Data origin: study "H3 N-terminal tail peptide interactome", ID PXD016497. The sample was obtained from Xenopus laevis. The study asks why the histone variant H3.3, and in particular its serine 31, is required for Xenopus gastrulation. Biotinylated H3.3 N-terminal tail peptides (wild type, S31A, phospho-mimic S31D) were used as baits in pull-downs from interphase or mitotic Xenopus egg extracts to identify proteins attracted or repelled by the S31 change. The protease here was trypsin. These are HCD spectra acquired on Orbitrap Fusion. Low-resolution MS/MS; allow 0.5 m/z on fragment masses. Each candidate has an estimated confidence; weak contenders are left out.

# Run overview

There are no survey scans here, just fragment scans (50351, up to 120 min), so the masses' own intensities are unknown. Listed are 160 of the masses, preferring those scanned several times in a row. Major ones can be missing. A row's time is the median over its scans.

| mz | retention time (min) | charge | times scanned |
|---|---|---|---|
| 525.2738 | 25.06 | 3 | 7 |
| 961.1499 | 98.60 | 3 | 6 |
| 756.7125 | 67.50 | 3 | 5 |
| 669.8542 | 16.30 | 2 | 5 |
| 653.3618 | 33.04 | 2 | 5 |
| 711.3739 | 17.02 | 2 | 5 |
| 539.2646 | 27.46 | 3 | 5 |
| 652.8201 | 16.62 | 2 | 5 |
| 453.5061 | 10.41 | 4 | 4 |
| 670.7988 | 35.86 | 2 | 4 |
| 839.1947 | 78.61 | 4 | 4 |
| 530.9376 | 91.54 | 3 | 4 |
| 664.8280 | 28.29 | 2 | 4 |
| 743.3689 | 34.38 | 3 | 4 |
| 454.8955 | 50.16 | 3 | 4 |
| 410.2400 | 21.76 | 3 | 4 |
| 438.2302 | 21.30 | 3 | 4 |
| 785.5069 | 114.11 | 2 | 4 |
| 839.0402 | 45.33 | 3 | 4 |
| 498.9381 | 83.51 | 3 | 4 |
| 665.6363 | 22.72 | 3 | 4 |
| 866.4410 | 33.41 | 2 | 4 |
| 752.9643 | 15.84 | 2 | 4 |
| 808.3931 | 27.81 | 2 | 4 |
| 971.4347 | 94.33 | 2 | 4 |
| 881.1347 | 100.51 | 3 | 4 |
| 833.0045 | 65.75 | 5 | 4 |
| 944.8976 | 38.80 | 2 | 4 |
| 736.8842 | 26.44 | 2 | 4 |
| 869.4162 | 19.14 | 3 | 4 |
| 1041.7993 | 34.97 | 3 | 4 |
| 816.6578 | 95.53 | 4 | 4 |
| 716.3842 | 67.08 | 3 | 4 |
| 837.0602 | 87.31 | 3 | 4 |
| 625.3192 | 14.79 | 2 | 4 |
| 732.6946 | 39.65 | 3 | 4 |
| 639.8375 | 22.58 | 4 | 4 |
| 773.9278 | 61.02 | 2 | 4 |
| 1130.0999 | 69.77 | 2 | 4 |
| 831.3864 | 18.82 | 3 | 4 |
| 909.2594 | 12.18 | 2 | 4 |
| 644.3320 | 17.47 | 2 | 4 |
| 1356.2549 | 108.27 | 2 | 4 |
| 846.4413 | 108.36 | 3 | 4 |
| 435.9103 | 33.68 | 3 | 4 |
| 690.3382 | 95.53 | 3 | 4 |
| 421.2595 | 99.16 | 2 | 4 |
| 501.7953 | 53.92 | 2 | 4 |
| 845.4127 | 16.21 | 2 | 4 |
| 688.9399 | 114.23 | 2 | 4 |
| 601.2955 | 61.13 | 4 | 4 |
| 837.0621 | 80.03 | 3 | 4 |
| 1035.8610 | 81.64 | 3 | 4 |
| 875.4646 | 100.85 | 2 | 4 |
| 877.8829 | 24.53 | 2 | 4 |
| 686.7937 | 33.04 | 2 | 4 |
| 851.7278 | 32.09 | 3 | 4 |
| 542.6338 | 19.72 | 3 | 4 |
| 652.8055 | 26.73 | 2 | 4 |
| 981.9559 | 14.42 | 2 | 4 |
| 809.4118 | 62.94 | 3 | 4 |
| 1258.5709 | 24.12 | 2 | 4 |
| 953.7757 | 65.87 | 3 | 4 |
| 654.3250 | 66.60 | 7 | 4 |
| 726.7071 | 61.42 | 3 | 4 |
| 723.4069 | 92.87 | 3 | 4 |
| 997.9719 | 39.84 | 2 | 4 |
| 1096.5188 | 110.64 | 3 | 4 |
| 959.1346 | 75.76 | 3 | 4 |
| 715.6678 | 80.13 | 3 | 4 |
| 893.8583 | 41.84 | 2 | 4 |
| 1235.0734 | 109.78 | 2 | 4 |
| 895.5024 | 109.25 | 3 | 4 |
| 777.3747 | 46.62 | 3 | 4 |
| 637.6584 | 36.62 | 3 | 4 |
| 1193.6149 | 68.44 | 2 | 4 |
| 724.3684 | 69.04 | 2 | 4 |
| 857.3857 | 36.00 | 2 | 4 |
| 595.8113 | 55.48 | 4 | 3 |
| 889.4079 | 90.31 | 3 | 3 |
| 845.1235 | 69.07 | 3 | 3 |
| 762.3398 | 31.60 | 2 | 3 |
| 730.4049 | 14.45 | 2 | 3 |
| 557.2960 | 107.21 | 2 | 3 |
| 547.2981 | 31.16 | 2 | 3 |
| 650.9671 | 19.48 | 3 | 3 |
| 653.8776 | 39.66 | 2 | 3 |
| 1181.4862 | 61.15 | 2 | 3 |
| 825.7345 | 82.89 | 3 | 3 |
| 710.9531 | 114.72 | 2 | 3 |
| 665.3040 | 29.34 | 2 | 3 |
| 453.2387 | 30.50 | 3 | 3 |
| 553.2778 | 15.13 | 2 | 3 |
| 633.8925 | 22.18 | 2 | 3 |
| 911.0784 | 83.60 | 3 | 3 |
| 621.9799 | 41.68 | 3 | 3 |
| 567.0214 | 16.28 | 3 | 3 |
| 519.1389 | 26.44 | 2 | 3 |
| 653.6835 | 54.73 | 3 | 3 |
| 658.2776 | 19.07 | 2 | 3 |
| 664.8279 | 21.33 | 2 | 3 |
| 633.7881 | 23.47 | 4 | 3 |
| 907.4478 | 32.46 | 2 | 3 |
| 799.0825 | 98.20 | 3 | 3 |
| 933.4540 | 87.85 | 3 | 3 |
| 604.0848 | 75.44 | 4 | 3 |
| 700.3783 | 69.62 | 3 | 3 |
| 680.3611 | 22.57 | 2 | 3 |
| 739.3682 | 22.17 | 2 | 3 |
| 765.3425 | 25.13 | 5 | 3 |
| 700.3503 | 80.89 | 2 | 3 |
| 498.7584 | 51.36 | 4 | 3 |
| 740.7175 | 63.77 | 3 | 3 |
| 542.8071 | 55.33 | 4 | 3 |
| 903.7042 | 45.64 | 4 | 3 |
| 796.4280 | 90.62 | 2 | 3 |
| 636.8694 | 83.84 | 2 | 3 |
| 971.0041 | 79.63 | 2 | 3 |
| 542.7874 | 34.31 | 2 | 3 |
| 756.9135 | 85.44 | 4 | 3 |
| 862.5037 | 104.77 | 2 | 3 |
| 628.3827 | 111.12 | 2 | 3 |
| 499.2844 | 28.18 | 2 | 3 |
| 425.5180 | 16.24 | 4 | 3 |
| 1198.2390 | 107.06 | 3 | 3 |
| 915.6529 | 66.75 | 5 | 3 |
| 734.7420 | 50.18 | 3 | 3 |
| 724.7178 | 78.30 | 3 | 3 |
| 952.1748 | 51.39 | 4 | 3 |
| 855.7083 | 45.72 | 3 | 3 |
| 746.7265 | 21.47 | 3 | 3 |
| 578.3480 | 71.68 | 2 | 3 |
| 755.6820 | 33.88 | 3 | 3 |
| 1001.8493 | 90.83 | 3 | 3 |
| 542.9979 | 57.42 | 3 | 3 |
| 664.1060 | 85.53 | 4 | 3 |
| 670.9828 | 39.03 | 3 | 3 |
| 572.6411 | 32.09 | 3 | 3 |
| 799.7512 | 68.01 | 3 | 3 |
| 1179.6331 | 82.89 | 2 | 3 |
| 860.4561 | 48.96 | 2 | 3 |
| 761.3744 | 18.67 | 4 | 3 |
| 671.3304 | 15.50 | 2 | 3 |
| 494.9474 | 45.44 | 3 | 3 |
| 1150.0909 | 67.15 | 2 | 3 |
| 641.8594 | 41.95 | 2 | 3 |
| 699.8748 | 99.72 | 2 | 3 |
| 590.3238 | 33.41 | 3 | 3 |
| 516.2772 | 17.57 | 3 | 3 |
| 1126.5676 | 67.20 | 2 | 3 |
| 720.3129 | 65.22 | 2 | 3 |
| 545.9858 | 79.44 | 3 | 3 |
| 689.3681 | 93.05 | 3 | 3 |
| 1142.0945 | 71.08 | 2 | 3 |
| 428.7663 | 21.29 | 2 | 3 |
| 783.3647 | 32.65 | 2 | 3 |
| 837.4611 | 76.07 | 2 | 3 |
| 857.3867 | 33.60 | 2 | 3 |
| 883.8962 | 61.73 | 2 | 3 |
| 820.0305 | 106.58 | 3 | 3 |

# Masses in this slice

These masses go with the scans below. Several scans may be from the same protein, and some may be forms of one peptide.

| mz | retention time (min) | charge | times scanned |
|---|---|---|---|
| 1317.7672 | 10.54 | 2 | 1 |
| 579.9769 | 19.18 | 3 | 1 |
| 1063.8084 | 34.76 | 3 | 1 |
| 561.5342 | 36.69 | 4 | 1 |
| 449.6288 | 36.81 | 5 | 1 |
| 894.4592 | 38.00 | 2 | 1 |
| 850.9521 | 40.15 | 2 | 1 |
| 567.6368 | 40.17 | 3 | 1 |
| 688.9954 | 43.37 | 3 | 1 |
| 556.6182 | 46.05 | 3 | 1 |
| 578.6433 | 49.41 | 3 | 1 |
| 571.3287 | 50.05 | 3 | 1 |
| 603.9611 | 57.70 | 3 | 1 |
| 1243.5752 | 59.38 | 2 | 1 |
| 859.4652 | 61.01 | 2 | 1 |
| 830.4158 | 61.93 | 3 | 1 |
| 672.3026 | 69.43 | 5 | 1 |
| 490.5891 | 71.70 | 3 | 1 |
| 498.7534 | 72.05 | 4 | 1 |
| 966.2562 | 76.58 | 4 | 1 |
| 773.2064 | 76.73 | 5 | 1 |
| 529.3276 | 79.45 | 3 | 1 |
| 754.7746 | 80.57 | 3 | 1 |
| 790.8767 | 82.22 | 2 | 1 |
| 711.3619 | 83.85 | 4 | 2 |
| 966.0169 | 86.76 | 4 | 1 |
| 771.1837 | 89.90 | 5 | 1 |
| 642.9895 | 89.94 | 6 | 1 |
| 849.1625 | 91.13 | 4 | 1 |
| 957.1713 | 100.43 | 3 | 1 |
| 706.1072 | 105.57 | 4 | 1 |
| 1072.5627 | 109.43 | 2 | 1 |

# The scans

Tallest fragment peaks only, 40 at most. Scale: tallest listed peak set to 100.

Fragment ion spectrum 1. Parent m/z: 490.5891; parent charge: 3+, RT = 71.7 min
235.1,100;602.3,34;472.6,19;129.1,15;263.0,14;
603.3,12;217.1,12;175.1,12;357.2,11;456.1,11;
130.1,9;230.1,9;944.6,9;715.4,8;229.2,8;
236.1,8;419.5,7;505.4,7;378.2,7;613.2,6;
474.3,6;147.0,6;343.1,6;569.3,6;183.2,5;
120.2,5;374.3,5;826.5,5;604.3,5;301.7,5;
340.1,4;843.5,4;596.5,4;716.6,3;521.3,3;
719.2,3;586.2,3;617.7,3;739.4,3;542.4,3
Candidates, best first:
1. DFDFTQLPMKVK at M+1: 99%
Matched peaks: 129.1 y1-H2O, 147.0 y1, 235.1 a2, 263.0 b2, 301.7 y5 2+, 357.2 y3-NH3, 374.3 y3, 378.2 b3, 472.6 y8 2+, 505.4 y4, 602.3 y5, 603.3 y5 13C, 715.4 y6, 716.6 y6 13C, 826.5 y7-NH3, 843.5 y7, 944.6 y8

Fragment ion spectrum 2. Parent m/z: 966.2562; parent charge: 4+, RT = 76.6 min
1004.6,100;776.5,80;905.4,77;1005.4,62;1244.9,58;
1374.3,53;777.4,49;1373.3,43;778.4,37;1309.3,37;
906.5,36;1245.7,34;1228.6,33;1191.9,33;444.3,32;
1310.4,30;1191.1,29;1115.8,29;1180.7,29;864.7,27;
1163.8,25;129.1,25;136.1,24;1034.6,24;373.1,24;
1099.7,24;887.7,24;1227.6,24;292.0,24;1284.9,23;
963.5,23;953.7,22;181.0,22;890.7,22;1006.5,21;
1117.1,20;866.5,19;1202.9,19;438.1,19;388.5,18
Candidates, best first:
1. YQPFKPLSNGGIIILRDTSEEEEQLVEPVAAHGPK: 90%
Matched peaks: 129.1 y1-H2O, 136.1 imm(Y), 292.0 b2, 438.1 y4 or b7 2+, 776.5 y8, 777.4 y8 13C, 890.7 b16-H2O 2+, 905.4 y9, 906.5 y9 13C, 953.7 b25 3+, 1004.6 y10, 1005.4 y10 13C, 1034.6 y29 3+, 1115.8 b20 2+, 1191.1 y33 3+, 1244.9 b22 2+, 1245.7 y12, 1309.3 b23 2+, 1373.3 b24 2+

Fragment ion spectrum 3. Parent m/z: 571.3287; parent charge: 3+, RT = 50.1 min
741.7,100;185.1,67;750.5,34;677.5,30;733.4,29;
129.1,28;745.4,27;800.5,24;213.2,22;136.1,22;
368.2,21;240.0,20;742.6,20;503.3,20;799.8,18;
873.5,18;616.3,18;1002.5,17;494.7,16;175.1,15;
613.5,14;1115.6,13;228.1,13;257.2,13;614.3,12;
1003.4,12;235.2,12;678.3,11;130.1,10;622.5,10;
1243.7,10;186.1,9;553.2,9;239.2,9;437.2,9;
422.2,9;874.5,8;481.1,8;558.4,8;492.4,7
Candidates, best first:
1. LVQQQLEKELNTLR: 99%
Matched peaks: 175.1 y1, 185.1 a2, 213.2 b2, 235.2 b4 2+, 437.2 y7 2+, 503.3 y4, 558.4 y9 2+, 613.5 y10-H2O 2+, 616.3 y5, 622.5 y10 2+, 677.5 y11-H2O 2+, 741.7 y12-H2O 2+, 745.4 y6, 750.5 y12 2+, 799.8 y13 2+, 873.5 y7, 874.5 y7 13C, 1002.5 y8, 1003.4 y8 13C, 1115.6 y9, 1243.7 y10

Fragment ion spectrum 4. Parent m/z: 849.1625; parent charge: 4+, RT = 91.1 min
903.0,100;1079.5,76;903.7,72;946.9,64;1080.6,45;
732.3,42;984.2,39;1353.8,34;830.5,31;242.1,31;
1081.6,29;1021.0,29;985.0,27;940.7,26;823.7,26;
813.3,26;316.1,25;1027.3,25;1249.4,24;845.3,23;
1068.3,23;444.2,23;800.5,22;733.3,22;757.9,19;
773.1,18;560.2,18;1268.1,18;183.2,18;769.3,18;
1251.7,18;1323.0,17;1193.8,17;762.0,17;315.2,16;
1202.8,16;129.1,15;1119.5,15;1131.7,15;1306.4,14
Candidates, best first:
1. SDLQLMPLSFEKDDDSNEHISFITAASNLR: 90%
Matched peaks: 316.1 b3, 444.2 b4, 560.2 y5, 732.3 y7, 733.3 y7 13C, 830.5 y15 2+, 845.3 y8, 946.9 y25 3+, 984.2 y26 3+, 1079.5 y10, 1080.6 y10 13C, 1131.7 y20 2+, 1323.0 b23-H2O 2+ or b23-NH3 2+, 1353.8 y24 2+

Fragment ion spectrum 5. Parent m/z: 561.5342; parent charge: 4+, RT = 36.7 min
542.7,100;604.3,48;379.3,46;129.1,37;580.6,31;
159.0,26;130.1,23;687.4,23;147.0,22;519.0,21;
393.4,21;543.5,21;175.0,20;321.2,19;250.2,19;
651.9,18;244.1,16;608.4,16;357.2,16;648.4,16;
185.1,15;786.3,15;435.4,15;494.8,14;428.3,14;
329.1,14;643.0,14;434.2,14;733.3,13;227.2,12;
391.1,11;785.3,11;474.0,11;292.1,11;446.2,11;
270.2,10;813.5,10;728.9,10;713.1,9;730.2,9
Candidates, best first:
1. AHRLLGHWEDSAHDLAIACK: 99%
Matched peaks: 129.1 y1-H2O, 147.0 y1, 159.0 imm(W), 250.2 y2, 321.2 y3, 393.4 b7 2+, 434.2 y4, 542.7 b14 3+, 580.6 b15 3+, 604.3 b16 3+, 608.4 b10 2+, 643.0 b11-H2O 2+, 648.4 b6, 651.9 b11 2+, 687.4 b12 2+, 730.2 y13 2+, 733.3 y7, 785.3 b7, 813.5 b14 2+

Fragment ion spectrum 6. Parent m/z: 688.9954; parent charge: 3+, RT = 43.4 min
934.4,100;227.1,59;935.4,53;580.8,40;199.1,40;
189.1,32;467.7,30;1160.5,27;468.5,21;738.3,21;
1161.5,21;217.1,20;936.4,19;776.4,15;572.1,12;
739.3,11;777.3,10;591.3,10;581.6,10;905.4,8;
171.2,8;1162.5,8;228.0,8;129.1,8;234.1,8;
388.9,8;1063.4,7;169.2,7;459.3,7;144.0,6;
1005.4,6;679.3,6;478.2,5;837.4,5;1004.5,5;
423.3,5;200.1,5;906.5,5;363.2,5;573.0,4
Against scan 2, the neutral mass is about 1797.03 Da lighter. Shared peaks include that scan's y8, y9 and y10.
Candidates, best first:
1. DTSEEEEQLVEPVAAHGPK: 90%
Matched peaks: 129.1 y1-H2O, 189.1 a2, 199.1 b2-H2O, 217.1 b2, 227.1 y2-NH3, 388.9 y8 2+, 580.8 b10 2+, 679.3 y7, 776.4 y8, 905.4 y9, 906.5 y9 13C, 1004.5 y10, 1160.5 b10, 1161.5 b10 13C

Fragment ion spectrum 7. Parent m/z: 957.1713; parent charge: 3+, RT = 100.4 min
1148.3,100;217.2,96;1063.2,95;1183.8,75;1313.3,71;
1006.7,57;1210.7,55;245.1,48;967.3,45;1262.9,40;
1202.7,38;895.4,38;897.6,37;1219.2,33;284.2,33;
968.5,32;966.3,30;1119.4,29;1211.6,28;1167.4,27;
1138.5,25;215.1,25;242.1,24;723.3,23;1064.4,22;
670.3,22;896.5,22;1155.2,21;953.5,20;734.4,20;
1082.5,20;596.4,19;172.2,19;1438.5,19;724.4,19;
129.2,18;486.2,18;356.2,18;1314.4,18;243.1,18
Candidates, best first:
1. MITSAAGILSLLDEDEPQLKEFALHK: 90%
Matched peaks: 129.2 y1-H2O, 217.2 a2, 245.1 b2, 284.2 y2, 486.2 b5-H2O, 670.3 y11 2+, 897.6 y15-H2O 2+, 1006.7 y17 2+, 1063.2 y18 2+, 1148.3 y20 2+, 1183.8 y21 2+, 1210.7 y10, 1211.6 y10 13C, 1219.2 y22 2+, 1262.9 y23 2+, 1313.3 y24 2+

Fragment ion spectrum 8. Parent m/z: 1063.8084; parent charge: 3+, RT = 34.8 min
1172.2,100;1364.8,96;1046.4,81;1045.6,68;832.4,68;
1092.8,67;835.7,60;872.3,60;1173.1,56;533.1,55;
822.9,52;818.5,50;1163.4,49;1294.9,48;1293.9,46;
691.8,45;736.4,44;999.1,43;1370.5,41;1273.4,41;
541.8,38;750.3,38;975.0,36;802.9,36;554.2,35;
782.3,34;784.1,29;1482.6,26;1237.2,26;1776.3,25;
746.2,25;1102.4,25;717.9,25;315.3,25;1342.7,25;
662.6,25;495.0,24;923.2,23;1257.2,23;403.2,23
Candidates, best first:
1. NEAM[+15.9949]AANEPEVNVAAAEVEADDDNEGDKKK: 90%
Matched peaks: 315.3 b3, 403.2 y3, 533.1 b5, 717.9 b7, 818.5 y7, 1163.4 y10, 1172.2 y22 2+, 1293.9 y24 2+, 1364.8 y26 2+

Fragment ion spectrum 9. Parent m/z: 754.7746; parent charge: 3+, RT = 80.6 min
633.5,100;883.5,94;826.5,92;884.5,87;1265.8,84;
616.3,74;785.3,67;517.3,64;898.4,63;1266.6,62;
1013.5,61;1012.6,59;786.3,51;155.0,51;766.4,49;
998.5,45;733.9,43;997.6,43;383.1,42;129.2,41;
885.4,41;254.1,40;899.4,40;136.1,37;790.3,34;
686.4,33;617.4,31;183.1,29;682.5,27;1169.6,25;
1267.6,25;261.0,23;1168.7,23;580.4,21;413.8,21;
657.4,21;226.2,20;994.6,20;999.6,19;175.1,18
Candidates, best first:
1. LKESDIVIVPGVEGPIVTQIR: 99%
Matched peaks: 175.1 y1, 413.8 y7 2+, 517.3 y4, 616.3 y5, 617.4 y5 13C, 633.5 y12 2+, 686.4 b6, 785.3 b7, 826.5 y7, 883.5 y8, 898.4 b8, 899.4 b8 13C, 994.6 y9-H2O, 997.6 b9, 1012.6 y9, 1168.7 y11, 1265.8 y12, 1266.6 y12 13C

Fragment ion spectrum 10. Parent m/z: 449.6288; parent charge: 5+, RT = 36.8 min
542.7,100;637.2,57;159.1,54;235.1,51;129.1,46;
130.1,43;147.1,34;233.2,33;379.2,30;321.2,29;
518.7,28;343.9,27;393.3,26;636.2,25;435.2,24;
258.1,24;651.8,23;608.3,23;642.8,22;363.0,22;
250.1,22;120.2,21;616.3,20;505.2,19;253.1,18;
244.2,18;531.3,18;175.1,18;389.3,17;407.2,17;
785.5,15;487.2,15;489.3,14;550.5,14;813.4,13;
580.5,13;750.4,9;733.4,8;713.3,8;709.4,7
Candidates, best first:
1. AHRLLGHWEDSAHDLAIACK at M+1: 99%
Matched peaks: 129.1 y1-H2O, 147.1 y1, 159.1 imm(W), 250.1 y2, 253.1 y5 2+, 321.2 y3, 393.3 b7 2+, 487.2 y5-H2O or y13 3+, 505.2 y5, 542.7 b14 3+, 580.5 b15 3+, 608.3 b10 2+, 637.2 y12 2+, 642.8 b11-H2O 2+, 651.8 b11 2+, 733.4 y7, 785.5 b7, 813.4 b14 2+

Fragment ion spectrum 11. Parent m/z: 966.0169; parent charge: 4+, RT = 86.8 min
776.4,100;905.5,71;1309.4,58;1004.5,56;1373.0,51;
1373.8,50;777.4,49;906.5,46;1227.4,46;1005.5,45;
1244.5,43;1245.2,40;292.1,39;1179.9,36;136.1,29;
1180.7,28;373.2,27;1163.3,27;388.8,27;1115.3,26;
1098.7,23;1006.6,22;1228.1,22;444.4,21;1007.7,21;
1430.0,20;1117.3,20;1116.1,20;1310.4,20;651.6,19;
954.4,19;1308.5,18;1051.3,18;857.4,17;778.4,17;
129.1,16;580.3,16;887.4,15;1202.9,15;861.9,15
Relative to scan 6, this peptide measures about 1796.07 Da heavier. The peaks in common include scan 6's y8, y8 2+, y9 and y10.
Candidates, best first:
1. YQPFKPLSIGGIIILRDTSEEEEQLVEPVAAHGPK: 90%
Matched peaks: 129.1 y1-H2O, 136.1 imm(Y), 292.1 b2, 388.8 y8 2+, 580.3 y6, 651.6 b12 2+, 776.4 y8, 777.4 y8 13C, 857.4 b7-NH3, 887.4 y9-H2O, 905.5 y9, 906.5 y9 13C, 1004.5 y10, 1005.5 y10 13C, 1115.3 b20 2+, 1179.9 b21 2+, 1244.5 b22 2+, 1308.5 b23 2+, 1373.0 b24 2+

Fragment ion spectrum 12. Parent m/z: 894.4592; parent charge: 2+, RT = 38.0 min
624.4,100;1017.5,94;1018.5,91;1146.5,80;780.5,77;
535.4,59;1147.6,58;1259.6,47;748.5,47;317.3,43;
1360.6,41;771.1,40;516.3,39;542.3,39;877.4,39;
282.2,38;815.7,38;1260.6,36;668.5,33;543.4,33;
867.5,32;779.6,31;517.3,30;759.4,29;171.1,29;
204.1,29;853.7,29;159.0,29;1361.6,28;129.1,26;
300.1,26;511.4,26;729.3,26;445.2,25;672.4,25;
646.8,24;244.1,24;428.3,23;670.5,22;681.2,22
Candidates, best first:
1. SAAPTTLEGSNSGVAQLGK: 99%
Matched peaks: 129.1 y1-H2O, 159.0 b2, 204.1 y2, 300.1 y3-NH3, 317.3 y3, 428.3 b5 or y4-NH3, 445.2 y4, 516.3 y5, 672.4 y7, 681.2 y14 2+, 759.4 y8, 815.7 y17 2+, 1017.5 y11, 1146.5 y12, 1147.6 y12 13C, 1259.6 y13, 1260.6 y13 13C, 1360.6 y14, 1361.6 y14 13C

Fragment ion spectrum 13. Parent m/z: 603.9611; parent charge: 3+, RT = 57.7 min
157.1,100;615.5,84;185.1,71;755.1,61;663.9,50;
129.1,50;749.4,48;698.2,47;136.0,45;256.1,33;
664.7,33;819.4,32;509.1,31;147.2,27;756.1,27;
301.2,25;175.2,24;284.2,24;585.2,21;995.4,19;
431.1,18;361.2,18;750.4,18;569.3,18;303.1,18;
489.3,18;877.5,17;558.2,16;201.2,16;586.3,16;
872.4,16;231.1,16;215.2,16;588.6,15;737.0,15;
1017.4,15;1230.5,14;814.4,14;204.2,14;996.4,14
Candidates, best first:
1. AIAINPDS[+79.9663]AQPYKWR: 95%
Matched peaks: 136.0 imm(Y), 157.1 a2 or y1-H2O, 175.2 y1, 185.1 b2, 256.1 b3, 361.2 y2, 489.3 y3, 558.2 y8 2+, 615.5 y10-H3PO4 2+ or y9 2+, 749.4 y5, 750.4 y5 13C, 877.5 y6, 1017.4 y8-H3PO4, 1230.5 y9

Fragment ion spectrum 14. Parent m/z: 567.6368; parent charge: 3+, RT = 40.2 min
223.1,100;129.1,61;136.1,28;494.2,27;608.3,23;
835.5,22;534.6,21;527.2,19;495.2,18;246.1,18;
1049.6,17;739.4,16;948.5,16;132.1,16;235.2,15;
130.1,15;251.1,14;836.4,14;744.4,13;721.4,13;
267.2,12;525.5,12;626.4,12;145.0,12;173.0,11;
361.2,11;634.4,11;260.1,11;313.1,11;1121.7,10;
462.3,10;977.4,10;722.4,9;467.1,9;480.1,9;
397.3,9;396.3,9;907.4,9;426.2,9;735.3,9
Candidates, best first:
1. SYTASAATLNINPHLK: 99%
Matched peaks: 129.1 y1-H2O, 136.1 imm(Y), 223.1 a2, 251.1 b2, 260.1 y2, 361.2 y6 2+, 397.3 y3, 494.2 y4, 525.5 y9 2+, 608.3 y5, 721.4 y6, 735.3 b8-H2O, 835.5 y7, 836.4 y7 13C, 948.5 y8, 1049.6 y9

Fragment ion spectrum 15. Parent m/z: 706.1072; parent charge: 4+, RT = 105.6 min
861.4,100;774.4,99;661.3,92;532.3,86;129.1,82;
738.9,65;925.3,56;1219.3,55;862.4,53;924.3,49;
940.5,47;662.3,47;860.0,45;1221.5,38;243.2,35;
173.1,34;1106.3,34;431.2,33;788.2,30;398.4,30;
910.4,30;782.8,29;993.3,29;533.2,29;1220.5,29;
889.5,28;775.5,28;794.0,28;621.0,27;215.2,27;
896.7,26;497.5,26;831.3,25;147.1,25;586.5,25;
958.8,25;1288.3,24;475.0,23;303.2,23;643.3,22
Candidates, best first:
1. KQDFDEDDILKELEELSLETQGVK: 99%
Matched peaks: 129.1 y1-H2O or b2 2+, 147.1 y1, 303.2 y3, 431.2 y4, 497.5 b8 2+, 532.3 y5, 533.2 y5 13C, 643.3 y6-H2O, 661.3 y6, 662.3 y6 13C, 738.9 b12 2+, 774.4 y7, 775.5 y7 13C, 860.0 b14 2+, 861.4 y8, 862.4 y8 13C, 924.3 b15 2+, 993.3 b8, 1106.3 b9

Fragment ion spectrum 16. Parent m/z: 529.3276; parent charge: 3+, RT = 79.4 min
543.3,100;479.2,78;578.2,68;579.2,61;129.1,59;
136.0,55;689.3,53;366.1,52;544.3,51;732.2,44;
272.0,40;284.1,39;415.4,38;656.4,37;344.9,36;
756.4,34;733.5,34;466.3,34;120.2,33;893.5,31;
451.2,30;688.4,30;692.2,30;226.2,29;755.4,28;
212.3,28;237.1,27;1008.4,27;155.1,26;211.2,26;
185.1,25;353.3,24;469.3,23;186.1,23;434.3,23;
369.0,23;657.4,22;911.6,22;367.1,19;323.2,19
Candidates, best first:
1. HVELVPGVVLPSVLK: 99%
Matched peaks: 129.1 y1-H2O, 237.1 b2, 366.1 b3, 466.3 b9 2+, 479.2 b4, 543.3 y5, 578.2 b5, 656.4 y6, 732.2 b7, 755.4 y7, 911.6 y9

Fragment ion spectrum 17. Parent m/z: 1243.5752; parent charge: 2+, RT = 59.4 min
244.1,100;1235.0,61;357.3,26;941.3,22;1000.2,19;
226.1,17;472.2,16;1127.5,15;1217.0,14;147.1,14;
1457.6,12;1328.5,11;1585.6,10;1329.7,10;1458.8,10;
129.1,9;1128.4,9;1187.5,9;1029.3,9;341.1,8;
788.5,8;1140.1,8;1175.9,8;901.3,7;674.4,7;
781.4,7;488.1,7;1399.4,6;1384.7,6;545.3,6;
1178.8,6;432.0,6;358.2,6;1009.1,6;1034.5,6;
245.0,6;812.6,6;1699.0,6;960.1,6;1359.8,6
Candidates, best first:
1. [+42.0106]-AASSEPAREWSNEQLNSDDLPK: 99%
Matched peaks: 129.1 y1-H2O, 147.1 y1, 226.1 y2-H2O, 244.1 y2 or a3, 341.1 b4-H2O, 357.3 y3, 358.2 y3 13C, 472.2 y4, 488.1 b5, 674.4 y6, 901.3 y8, 941.3 b9, 1000.2 y17 2+, 1029.3 y9, 1127.5 b10, 1128.4 b10 13C, 1187.5 y21 2+, 1328.5 b12, 1329.7 b12 13C, 1359.8 y12, 1457.6 b13, 1458.8 b13 13C, 1585.6 b14

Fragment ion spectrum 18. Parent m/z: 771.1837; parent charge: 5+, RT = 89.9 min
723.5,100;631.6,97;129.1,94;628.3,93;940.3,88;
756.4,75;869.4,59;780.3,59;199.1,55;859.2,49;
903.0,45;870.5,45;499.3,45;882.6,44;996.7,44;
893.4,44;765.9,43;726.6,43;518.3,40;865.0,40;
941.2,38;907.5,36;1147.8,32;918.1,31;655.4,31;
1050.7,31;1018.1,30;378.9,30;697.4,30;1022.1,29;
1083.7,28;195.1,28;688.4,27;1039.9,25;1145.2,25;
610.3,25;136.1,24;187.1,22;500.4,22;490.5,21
Candidates, best first:
1. LLGHWEDSAHDLAIACKLDYDEDASTLLKEVQPR: 90%
Matched peaks: 136.1 imm(Y), 199.1 a2, 378.9 y6 2+, 499.3 y4, 610.3 y5-H2O, 628.3 y5, 631.6 b11 2+, 697.4 b19 3+, 723.5 b13 2+, 756.4 y6, 869.4 y7, 882.6 y15 2+, 903.0 y24 3+, 996.7 y17 2+, 1039.9 y28 3+, 1083.7 y9, 1147.8 y20 2+

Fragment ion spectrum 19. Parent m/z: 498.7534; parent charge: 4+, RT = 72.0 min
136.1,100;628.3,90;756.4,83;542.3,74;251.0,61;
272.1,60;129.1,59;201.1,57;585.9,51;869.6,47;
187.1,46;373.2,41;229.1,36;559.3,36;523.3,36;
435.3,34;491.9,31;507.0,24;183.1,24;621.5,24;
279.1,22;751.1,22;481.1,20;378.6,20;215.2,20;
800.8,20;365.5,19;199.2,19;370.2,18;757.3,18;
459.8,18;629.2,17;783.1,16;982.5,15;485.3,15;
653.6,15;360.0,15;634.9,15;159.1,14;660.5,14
Relative to scan 18, this peptide measures about 1859.90 Da lighter. Recurring here: scan 18's y5, y6 and y7.
Candidates, best first:
1. LDYDEDASTLLKEVQPR: 99%
Matched peaks: 136.1 imm(Y), 201.1 a2, 229.1 b2, 272.1 y2, 435.3 y7 2+, 481.1 y4-H2O, 491.9 y8 2+, 507.0 b4, 542.3 y9 2+, 585.9 y10 2+, 621.5 y11 2+, 628.3 y5, 629.2 y5 13C, 751.1 b6, 756.4 y6, 757.3 y6 13C, 800.8 y14 2+, 869.6 y7, 982.5 y8

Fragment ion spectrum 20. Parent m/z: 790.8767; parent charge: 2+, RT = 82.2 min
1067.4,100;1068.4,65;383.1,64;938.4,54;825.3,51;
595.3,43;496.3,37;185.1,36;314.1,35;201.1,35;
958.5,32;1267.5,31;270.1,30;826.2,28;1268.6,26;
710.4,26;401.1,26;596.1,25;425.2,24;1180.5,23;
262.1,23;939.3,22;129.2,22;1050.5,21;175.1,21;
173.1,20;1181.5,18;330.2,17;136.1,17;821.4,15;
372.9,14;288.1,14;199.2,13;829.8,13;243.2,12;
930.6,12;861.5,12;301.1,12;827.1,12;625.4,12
Candidates, best first:
1. [+42.0106]-AAESIEIDDGLYSR: 99%
Matched peaks: 136.1 imm(Y), 175.1 y1, 185.1 b2, 262.1 y2, 314.1 b3, 383.1 b4-H2O, 401.1 b4, 425.2 y3, 496.3 b5-H2O, 595.3 y5, 625.4 y11-H2O 2+ or b6-H2O, 710.4 y6, 825.3 y7, 826.2 y7 13C, 938.4 y8, 939.3 y8 13C, 1050.5 y9-NH3, 1067.4 y9, 1068.4 y9 13C, 1180.5 y10, 1181.5 y10 13C, 1267.5 y11, 1268.6 y11 13C

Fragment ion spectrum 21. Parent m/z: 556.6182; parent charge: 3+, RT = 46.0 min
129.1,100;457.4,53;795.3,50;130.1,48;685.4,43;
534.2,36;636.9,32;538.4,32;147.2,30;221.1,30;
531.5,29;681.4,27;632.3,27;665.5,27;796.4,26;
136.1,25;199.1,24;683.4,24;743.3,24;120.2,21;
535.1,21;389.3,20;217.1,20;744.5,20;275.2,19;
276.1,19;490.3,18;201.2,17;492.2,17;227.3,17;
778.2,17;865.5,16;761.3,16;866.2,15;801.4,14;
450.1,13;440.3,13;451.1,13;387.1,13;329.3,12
Candidates, best first:
1. RFETFNIQQDIEK: 99%
Matched peaks: 120.2 imm(F), 129.1 a1 or y1-H2O, 147.2 y1, 217.1 b3 2+, 389.3 y3, 534.2 b4, 632.3 y5, 681.4 b5, 743.3 y6-NH3, 761.3 b12 2+, 795.3 b6, 796.4 b6 13C

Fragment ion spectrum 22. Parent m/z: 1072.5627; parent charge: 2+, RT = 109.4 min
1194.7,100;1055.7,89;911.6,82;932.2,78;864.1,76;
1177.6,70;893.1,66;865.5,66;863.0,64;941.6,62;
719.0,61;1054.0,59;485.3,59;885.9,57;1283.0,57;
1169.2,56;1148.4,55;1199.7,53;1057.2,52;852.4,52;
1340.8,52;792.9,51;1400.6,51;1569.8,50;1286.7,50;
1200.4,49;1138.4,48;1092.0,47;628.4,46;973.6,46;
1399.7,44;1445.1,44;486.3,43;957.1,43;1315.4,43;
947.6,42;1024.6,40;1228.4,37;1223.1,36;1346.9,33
Candidates, best first:
1. MITSAAGILSLLDEDEPQLK: 90%
Matched peaks: 485.3 y4, 1199.7 y10, 1286.7 y11, 1399.7 y12, 1569.8 y14

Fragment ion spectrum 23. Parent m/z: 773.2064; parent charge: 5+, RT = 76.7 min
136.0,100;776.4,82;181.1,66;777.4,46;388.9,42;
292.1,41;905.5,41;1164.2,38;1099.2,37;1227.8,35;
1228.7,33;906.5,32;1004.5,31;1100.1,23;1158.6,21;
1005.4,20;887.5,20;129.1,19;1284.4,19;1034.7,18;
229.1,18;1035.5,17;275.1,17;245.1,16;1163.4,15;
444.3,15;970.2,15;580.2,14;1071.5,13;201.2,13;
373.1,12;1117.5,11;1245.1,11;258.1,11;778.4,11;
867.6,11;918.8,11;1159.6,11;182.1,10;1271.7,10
The same neutral mass as scan 2, at another charge and at about the same time. Shared peaks include that scan's b2, b22 2+, y8, y9, y10 and y29 3+.
Candidates, best first:
1. YQPFKPLSNGGIIILRDTSEEEEQLVEPVAAHGPK: 90%
Matched peaks: 129.1 y1-H2O, 136.0 imm(Y), 275.1 b2-NH3, 292.1 b2, 388.9 y8 2+, 580.2 y6, 776.4 y8, 777.4 y8 13C, 905.5 y9, 1004.5 y10, 1005.4 y10 13C, 1034.7 y29 3+, 1117.5 y11, 1158.6 y21-H2O 2+ or y32 3+, 1245.1 b22 2+, 1271.7 y23-H2O 2+

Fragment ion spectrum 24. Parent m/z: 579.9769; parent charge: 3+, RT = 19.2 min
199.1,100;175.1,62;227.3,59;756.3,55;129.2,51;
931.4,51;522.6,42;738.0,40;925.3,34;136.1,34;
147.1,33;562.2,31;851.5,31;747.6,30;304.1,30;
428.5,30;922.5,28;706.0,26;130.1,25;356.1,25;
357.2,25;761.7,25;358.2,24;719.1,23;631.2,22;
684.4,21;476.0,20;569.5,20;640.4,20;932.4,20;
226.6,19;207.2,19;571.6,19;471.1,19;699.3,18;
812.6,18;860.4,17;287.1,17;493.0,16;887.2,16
Candidates, best first:
1. LLTSGENTALSQYKGR: 99%
Matched peaks: 136.1 imm(Y), 175.1 y1, 199.1 a2, 227.3 b2, 471.1 y13 3+, 569.5 y10 2+, 706.0 y13 2+, 756.3 y14 2+, 851.5 y7, 922.5 y8

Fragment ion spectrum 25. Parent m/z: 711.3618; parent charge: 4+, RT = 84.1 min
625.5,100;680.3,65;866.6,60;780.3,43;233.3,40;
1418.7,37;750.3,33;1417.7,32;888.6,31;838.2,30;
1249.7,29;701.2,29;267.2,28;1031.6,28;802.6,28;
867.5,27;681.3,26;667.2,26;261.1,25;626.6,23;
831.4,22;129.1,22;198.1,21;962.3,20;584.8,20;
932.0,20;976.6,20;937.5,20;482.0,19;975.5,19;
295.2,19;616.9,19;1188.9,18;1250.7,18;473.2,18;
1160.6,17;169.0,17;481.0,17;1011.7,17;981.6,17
Candidates, best first:
1. FFADWLISMGASVPAPTNKEPPTHTK: 99%
Matched peaks: 129.1 y1-H2O, 295.2 b2, 473.2 y13 3+, 584.8 b10 2+, 625.5 y11 2+, 667.2 b5, 680.3 y6, 681.3 y6 13C, 750.3 y14-H2O 2+ or y14-NH3 2+, 780.3 b6, 802.6 y15 2+, 838.2 y16 2+, 866.6 y17 2+, 932.0 y18 2+, 937.5 y8, 975.5 y19 2+, 1249.7 y11, 1250.7 y11 13C, 1417.7 y13

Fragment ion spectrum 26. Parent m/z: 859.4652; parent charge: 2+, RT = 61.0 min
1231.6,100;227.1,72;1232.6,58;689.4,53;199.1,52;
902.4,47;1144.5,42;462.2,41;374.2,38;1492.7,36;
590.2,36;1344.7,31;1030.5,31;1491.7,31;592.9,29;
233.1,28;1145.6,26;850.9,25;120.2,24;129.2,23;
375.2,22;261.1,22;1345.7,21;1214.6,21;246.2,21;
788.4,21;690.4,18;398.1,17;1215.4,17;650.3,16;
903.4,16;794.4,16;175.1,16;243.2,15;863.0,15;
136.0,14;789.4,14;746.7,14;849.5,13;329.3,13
Candidates, best first:
1. LIFLSNQNVVQSEAR: 99%
Matched peaks: 120.2 imm(F), 175.1 y1, 199.1 a2, 227.1 b2, 246.2 y2, 374.2 b3, 462.2 y4, 590.2 y5, 689.4 y6, 690.4 y6 13C, 746.7 y13 2+, 788.4 y7, 789.4 y7 13C, 902.4 y8, 903.4 y8 13C, 1030.5 y9, 1144.5 y10, 1145.6 y10 13C, 1214.6 y11-NH3, 1231.6 y11, 1232.6 y11 13C, 1344.7 y12, 1345.7 y12 13C, 1491.7 y13

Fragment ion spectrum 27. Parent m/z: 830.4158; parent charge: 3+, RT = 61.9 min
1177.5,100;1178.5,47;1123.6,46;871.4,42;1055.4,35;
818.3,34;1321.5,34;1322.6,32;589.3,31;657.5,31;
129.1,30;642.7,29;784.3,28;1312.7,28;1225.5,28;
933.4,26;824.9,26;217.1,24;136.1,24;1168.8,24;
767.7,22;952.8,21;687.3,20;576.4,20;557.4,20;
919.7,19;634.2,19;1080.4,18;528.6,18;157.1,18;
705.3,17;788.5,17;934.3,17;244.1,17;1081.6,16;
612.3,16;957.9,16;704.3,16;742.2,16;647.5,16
Candidates, best first:
1. LRSEALNSPSLGSPFDNTARDEL: 99%
Matched peaks: 136.1 b2 2+, 244.1 b4 2+ or y2-NH3, 528.6 b10 2+, 557.4 b5, 589.3 y10 2+, 687.3 y6-NH3, 704.3 y6, 705.3 b14 2+ or b20 3+, 784.3 b7, 818.3 y7, 871.4 b8, 933.4 y8, 934.3 y8 13C, 957.9 y18-H2O 2+, 1055.4 b10, 1080.4 y9, 1168.8 b11, 1177.5 y10, 1178.5 y10 13C, 1225.5 b12, 1312.7 b13, 1321.5 y12, 1322.6 y12 13C

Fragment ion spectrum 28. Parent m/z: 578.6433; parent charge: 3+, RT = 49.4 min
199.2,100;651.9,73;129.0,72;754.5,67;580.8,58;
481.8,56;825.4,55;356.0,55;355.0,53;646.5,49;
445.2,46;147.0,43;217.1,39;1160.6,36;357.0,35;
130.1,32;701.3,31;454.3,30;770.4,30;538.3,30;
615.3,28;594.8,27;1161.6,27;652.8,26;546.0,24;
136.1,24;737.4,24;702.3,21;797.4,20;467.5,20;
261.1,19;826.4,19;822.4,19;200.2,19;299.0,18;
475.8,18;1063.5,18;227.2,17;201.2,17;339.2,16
Candidates, best first:
1. IISEMPIKEFTPSNK: 99%
Matched peaks: 129.0 y1-H2O, 147.0 y1, 199.2 a2, 227.2 b2, 261.1 y2, 445.2 y4, 475.8 y8 2+, 546.0 y5, 580.8 y10 2+, 594.8 b10 2+, 646.5 y11 2+, 737.4 b13 2+, 754.5 y13 2+, 822.4 y7, 1063.5 y9, 1160.6 y10, 1161.6 y10 13C

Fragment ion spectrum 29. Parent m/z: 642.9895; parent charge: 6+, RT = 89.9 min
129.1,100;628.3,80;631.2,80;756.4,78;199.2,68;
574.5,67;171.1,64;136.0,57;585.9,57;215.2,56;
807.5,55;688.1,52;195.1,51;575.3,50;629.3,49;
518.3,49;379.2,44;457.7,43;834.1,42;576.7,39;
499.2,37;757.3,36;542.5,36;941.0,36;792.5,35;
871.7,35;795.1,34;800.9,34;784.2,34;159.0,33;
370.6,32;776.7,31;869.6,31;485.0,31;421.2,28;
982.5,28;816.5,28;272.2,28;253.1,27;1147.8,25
Candidates, best first:
1. LLGHWEDSAHDLAIACKLDYDEDASTLLKEVQPR at M+1: 90%
Matched peaks: 136.0 imm(Y), 159.0 imm(W), 199.2 a2, 272.2 y2, 421.2 b4, 499.2 y4, 542.5 y9 2+, 585.9 y10 2+, 628.3 y5, 631.2 b11 2+, 756.4 y6, 757.3 y6 13C, 800.9 y14 2+, 869.6 y7, 982.5 y8, 1147.8 y20 2+

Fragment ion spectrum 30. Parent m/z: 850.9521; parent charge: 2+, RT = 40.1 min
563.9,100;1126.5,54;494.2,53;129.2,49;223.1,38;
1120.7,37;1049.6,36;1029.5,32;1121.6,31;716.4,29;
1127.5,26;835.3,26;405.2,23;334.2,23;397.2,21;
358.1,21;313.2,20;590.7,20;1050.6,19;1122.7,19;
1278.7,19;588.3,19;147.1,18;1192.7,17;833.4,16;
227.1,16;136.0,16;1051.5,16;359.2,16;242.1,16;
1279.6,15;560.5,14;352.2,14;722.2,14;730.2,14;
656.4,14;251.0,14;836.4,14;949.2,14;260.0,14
Same neutral mass as scan 14, in a different charge state and at about the same time. Recurring here: that scan's b2, y2, y3, y4, y7 and y9.
Candidates, best first:
1. SYTASAATLNINPHLK: 99%
Matched peaks: 129.2 y1-H2O, 136.0 imm(Y), 147.1 y1, 223.1 a2, 242.1 y2-H2O, 251.0 b2, 260.0 y2, 334.2 b3-H2O, 352.2 b3, 397.2 y3, 405.2 b4-H2O, 494.2 y4, 835.3 y7, 836.4 y7 13C, 1049.6 y9, 1050.6 y9 13C, 1120.7 y10, 1121.6 y10 13C, 1278.7 y12, 1279.6 y12 13C

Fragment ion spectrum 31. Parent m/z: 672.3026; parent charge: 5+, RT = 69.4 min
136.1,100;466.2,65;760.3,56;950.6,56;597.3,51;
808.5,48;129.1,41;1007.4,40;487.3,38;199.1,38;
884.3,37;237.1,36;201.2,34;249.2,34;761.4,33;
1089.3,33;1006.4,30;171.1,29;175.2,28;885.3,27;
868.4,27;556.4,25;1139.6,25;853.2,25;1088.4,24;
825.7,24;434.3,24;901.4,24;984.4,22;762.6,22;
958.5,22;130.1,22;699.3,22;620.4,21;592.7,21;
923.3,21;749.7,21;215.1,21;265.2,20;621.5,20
Candidates, best first:
1. SFHDPNGEVVTYISEAHEHDGYLYMGSFR: 90%
Matched peaks: 136.1 imm(Y), 175.2 y1, 466.2 y4, 592.7 b11 2+, 597.3 y5, 760.3 y6, 761.4 y6 13C, 825.7 y21 3+, 868.4 y22 3+, 884.3 b8, 885.3 b8 13C, 1006.4 y17 2+, 1007.4 b18 2+, 1088.4 y18 2+

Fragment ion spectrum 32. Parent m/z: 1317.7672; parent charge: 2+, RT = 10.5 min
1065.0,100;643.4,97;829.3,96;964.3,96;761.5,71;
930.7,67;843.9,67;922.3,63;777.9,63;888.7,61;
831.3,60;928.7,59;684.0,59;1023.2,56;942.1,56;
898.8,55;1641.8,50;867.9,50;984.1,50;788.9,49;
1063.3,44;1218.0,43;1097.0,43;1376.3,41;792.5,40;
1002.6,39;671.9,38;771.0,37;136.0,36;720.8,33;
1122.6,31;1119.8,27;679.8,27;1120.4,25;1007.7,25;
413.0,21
Candidates, best first: no confident match

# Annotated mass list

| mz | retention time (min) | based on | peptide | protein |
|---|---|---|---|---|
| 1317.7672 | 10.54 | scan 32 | unlabelled | - |
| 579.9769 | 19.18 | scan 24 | LLTSGENTALSQYKGR | gpx1.L |
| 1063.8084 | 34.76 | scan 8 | NEAM[+15.9949]AANEPEVNVAAAEVEADDDNEGDKKK | Eukaryotic translation initiation factor 5B (A0A8J1MFI4) |
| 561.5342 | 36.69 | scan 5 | AHRLLGHWEDSAHDLAIACK | st13.S |
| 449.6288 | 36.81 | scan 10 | AHRLLGHWEDSAHDLAIACK at M+1 | st13.S |
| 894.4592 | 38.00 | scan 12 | SAAPTTLEGSNSGVAQLGK | Signal recognition particle receptor subunit beta (A0A974CX81) |
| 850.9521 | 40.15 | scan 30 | SYTASAATLNINPHLK | uba6.L |
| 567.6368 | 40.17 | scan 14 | SYTASAATLNINPHLK | uba6.L |
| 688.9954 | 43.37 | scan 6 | DTSEEEEQLVEPVAAHGPK | psmd1.L |
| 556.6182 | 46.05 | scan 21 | RFETFNIQQDIEK | gpx1.L |
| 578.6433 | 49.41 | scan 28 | IISEMPIKEFTPSNK | uba6.L |
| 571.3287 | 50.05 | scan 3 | LVQQQLEKELNTLR | Signal recognition particle receptor subunit beta (A0A974CX81) |
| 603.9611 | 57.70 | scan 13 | AIAINPDS[+79.9663]AQPYKWR | st13.S |
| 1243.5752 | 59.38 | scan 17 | [+42.0106]-AASSEPAREWSNEQLNSDDLPK | fkbp3.L |
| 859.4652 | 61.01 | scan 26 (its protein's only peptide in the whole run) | LIFLSNQNVVQSEAR | mettl13 (rests on one peptide) |
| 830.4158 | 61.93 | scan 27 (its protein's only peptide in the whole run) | LRSEALNSPSLGSPFDNTARDEL | colgalt1-a (rests on one peptide) |
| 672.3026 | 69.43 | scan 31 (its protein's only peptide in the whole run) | SFHDPNGEVVTYISEAHEHDGYLYMGSFR | apmap.L (rests on one peptide) |
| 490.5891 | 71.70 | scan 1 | DFDFTQLPMKVK at M+1 | Signal recognition particle receptor subunit beta (A0A974CX81) |
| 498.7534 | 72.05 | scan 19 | LDYDEDASTLLKEVQPR | st13.S |
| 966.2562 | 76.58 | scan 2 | YQPFKPLSNGGIIILRDTSEEEEQLVEPVAAHGPK | psmd1.L |
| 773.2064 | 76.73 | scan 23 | YQPFKPLSNGGIIILRDTSEEEEQLVEPVAAHGPK | psmd1.L |
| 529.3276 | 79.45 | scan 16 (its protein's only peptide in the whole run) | HVELVPGVVLPSVLK | rnf216.L (rests on one peptide) |
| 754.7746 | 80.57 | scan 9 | LKESDIVIVPGVEGPIVTQIR | Eukaryotic translation initiation factor 5B (A0A8J1MFI4) |
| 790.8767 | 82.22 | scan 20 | [+42.0106]-AAESIEIDDGLYSR | uba6.L |
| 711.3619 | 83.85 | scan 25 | FFADWLISMGASVPAPTNKEPPTHTK | st13.S |
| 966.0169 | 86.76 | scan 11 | YQPFKPLSIGGIIILRDTSEEEEQLVEPVAAHGPK | a variant or close relative of psmd1.L |
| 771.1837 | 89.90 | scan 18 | LLGHWEDSAHDLAIACKLDYDEDASTLLKEVQPR | st13.S |
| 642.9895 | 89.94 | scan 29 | LLGHWEDSAHDLAIACKLDYDEDASTLLKEVQPR at M+1 | st13.S |
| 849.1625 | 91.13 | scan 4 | SDLQLMPLSFEKDDDSNEHISFITAASNLR | uba6.L |
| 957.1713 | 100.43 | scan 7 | MITSAAGILSLLDEDEPQLKEFALHK | psmd1.L |
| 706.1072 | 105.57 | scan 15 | KQDFDEDDILKELEELSLETQGVK | Eukaryotic translation initiation factor 5B (A0A8J1MFI4) |
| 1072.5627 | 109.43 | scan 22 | MITSAAGILSLLDEDEPQLK | psmd1.L |

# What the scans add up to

- Scans 1, 3 and 12: 3 peptides of Signal recognition particle receptor subunit beta (XELAEV_18027940mg, A0A974CX81). These scans cover residues 964-977, 981-999 and 1003-1014 of its 1043 residues.
- Scans 2, 6, 7, 11, 22 and 23: 5 peptides of 26S proteasome non-ATPase regulatory subunit 1 (psmd1.L, Q4V874) or of its close relatives.
- Scans 4, 14, 20, 28 and 30: 4 peptides of Ubiquitin-like modifier-activating enzyme 6 (uba6.L, A0A8J1MZ58). These scans cover residues 13-26, 499-514, 763-777 and 817-846 of its 1029 residues.
- Scans 5, 10, 13, 18, 19, 25 and 29: 5 peptides of MGC78939 protein (st13.S, Q6DEC8). These scans cover residues 30-55, 172-186 and 189-225 of its 379 residues.
- Scans 8, 9 and 15: 3 peptides of Eukaryotic translation initiation factor 5B (LOC108709719, A0A8J1MFI4). These scans cover residues 46-69, 271-300 and 877-897 of its 1215 residues.
- Scans 21 and 24: 2 peptides of Glutathione peroxidase (gpx1.L, A0A8J0Q3V1). These scans cover residues 27-42 and 186-198 of its 205 residues.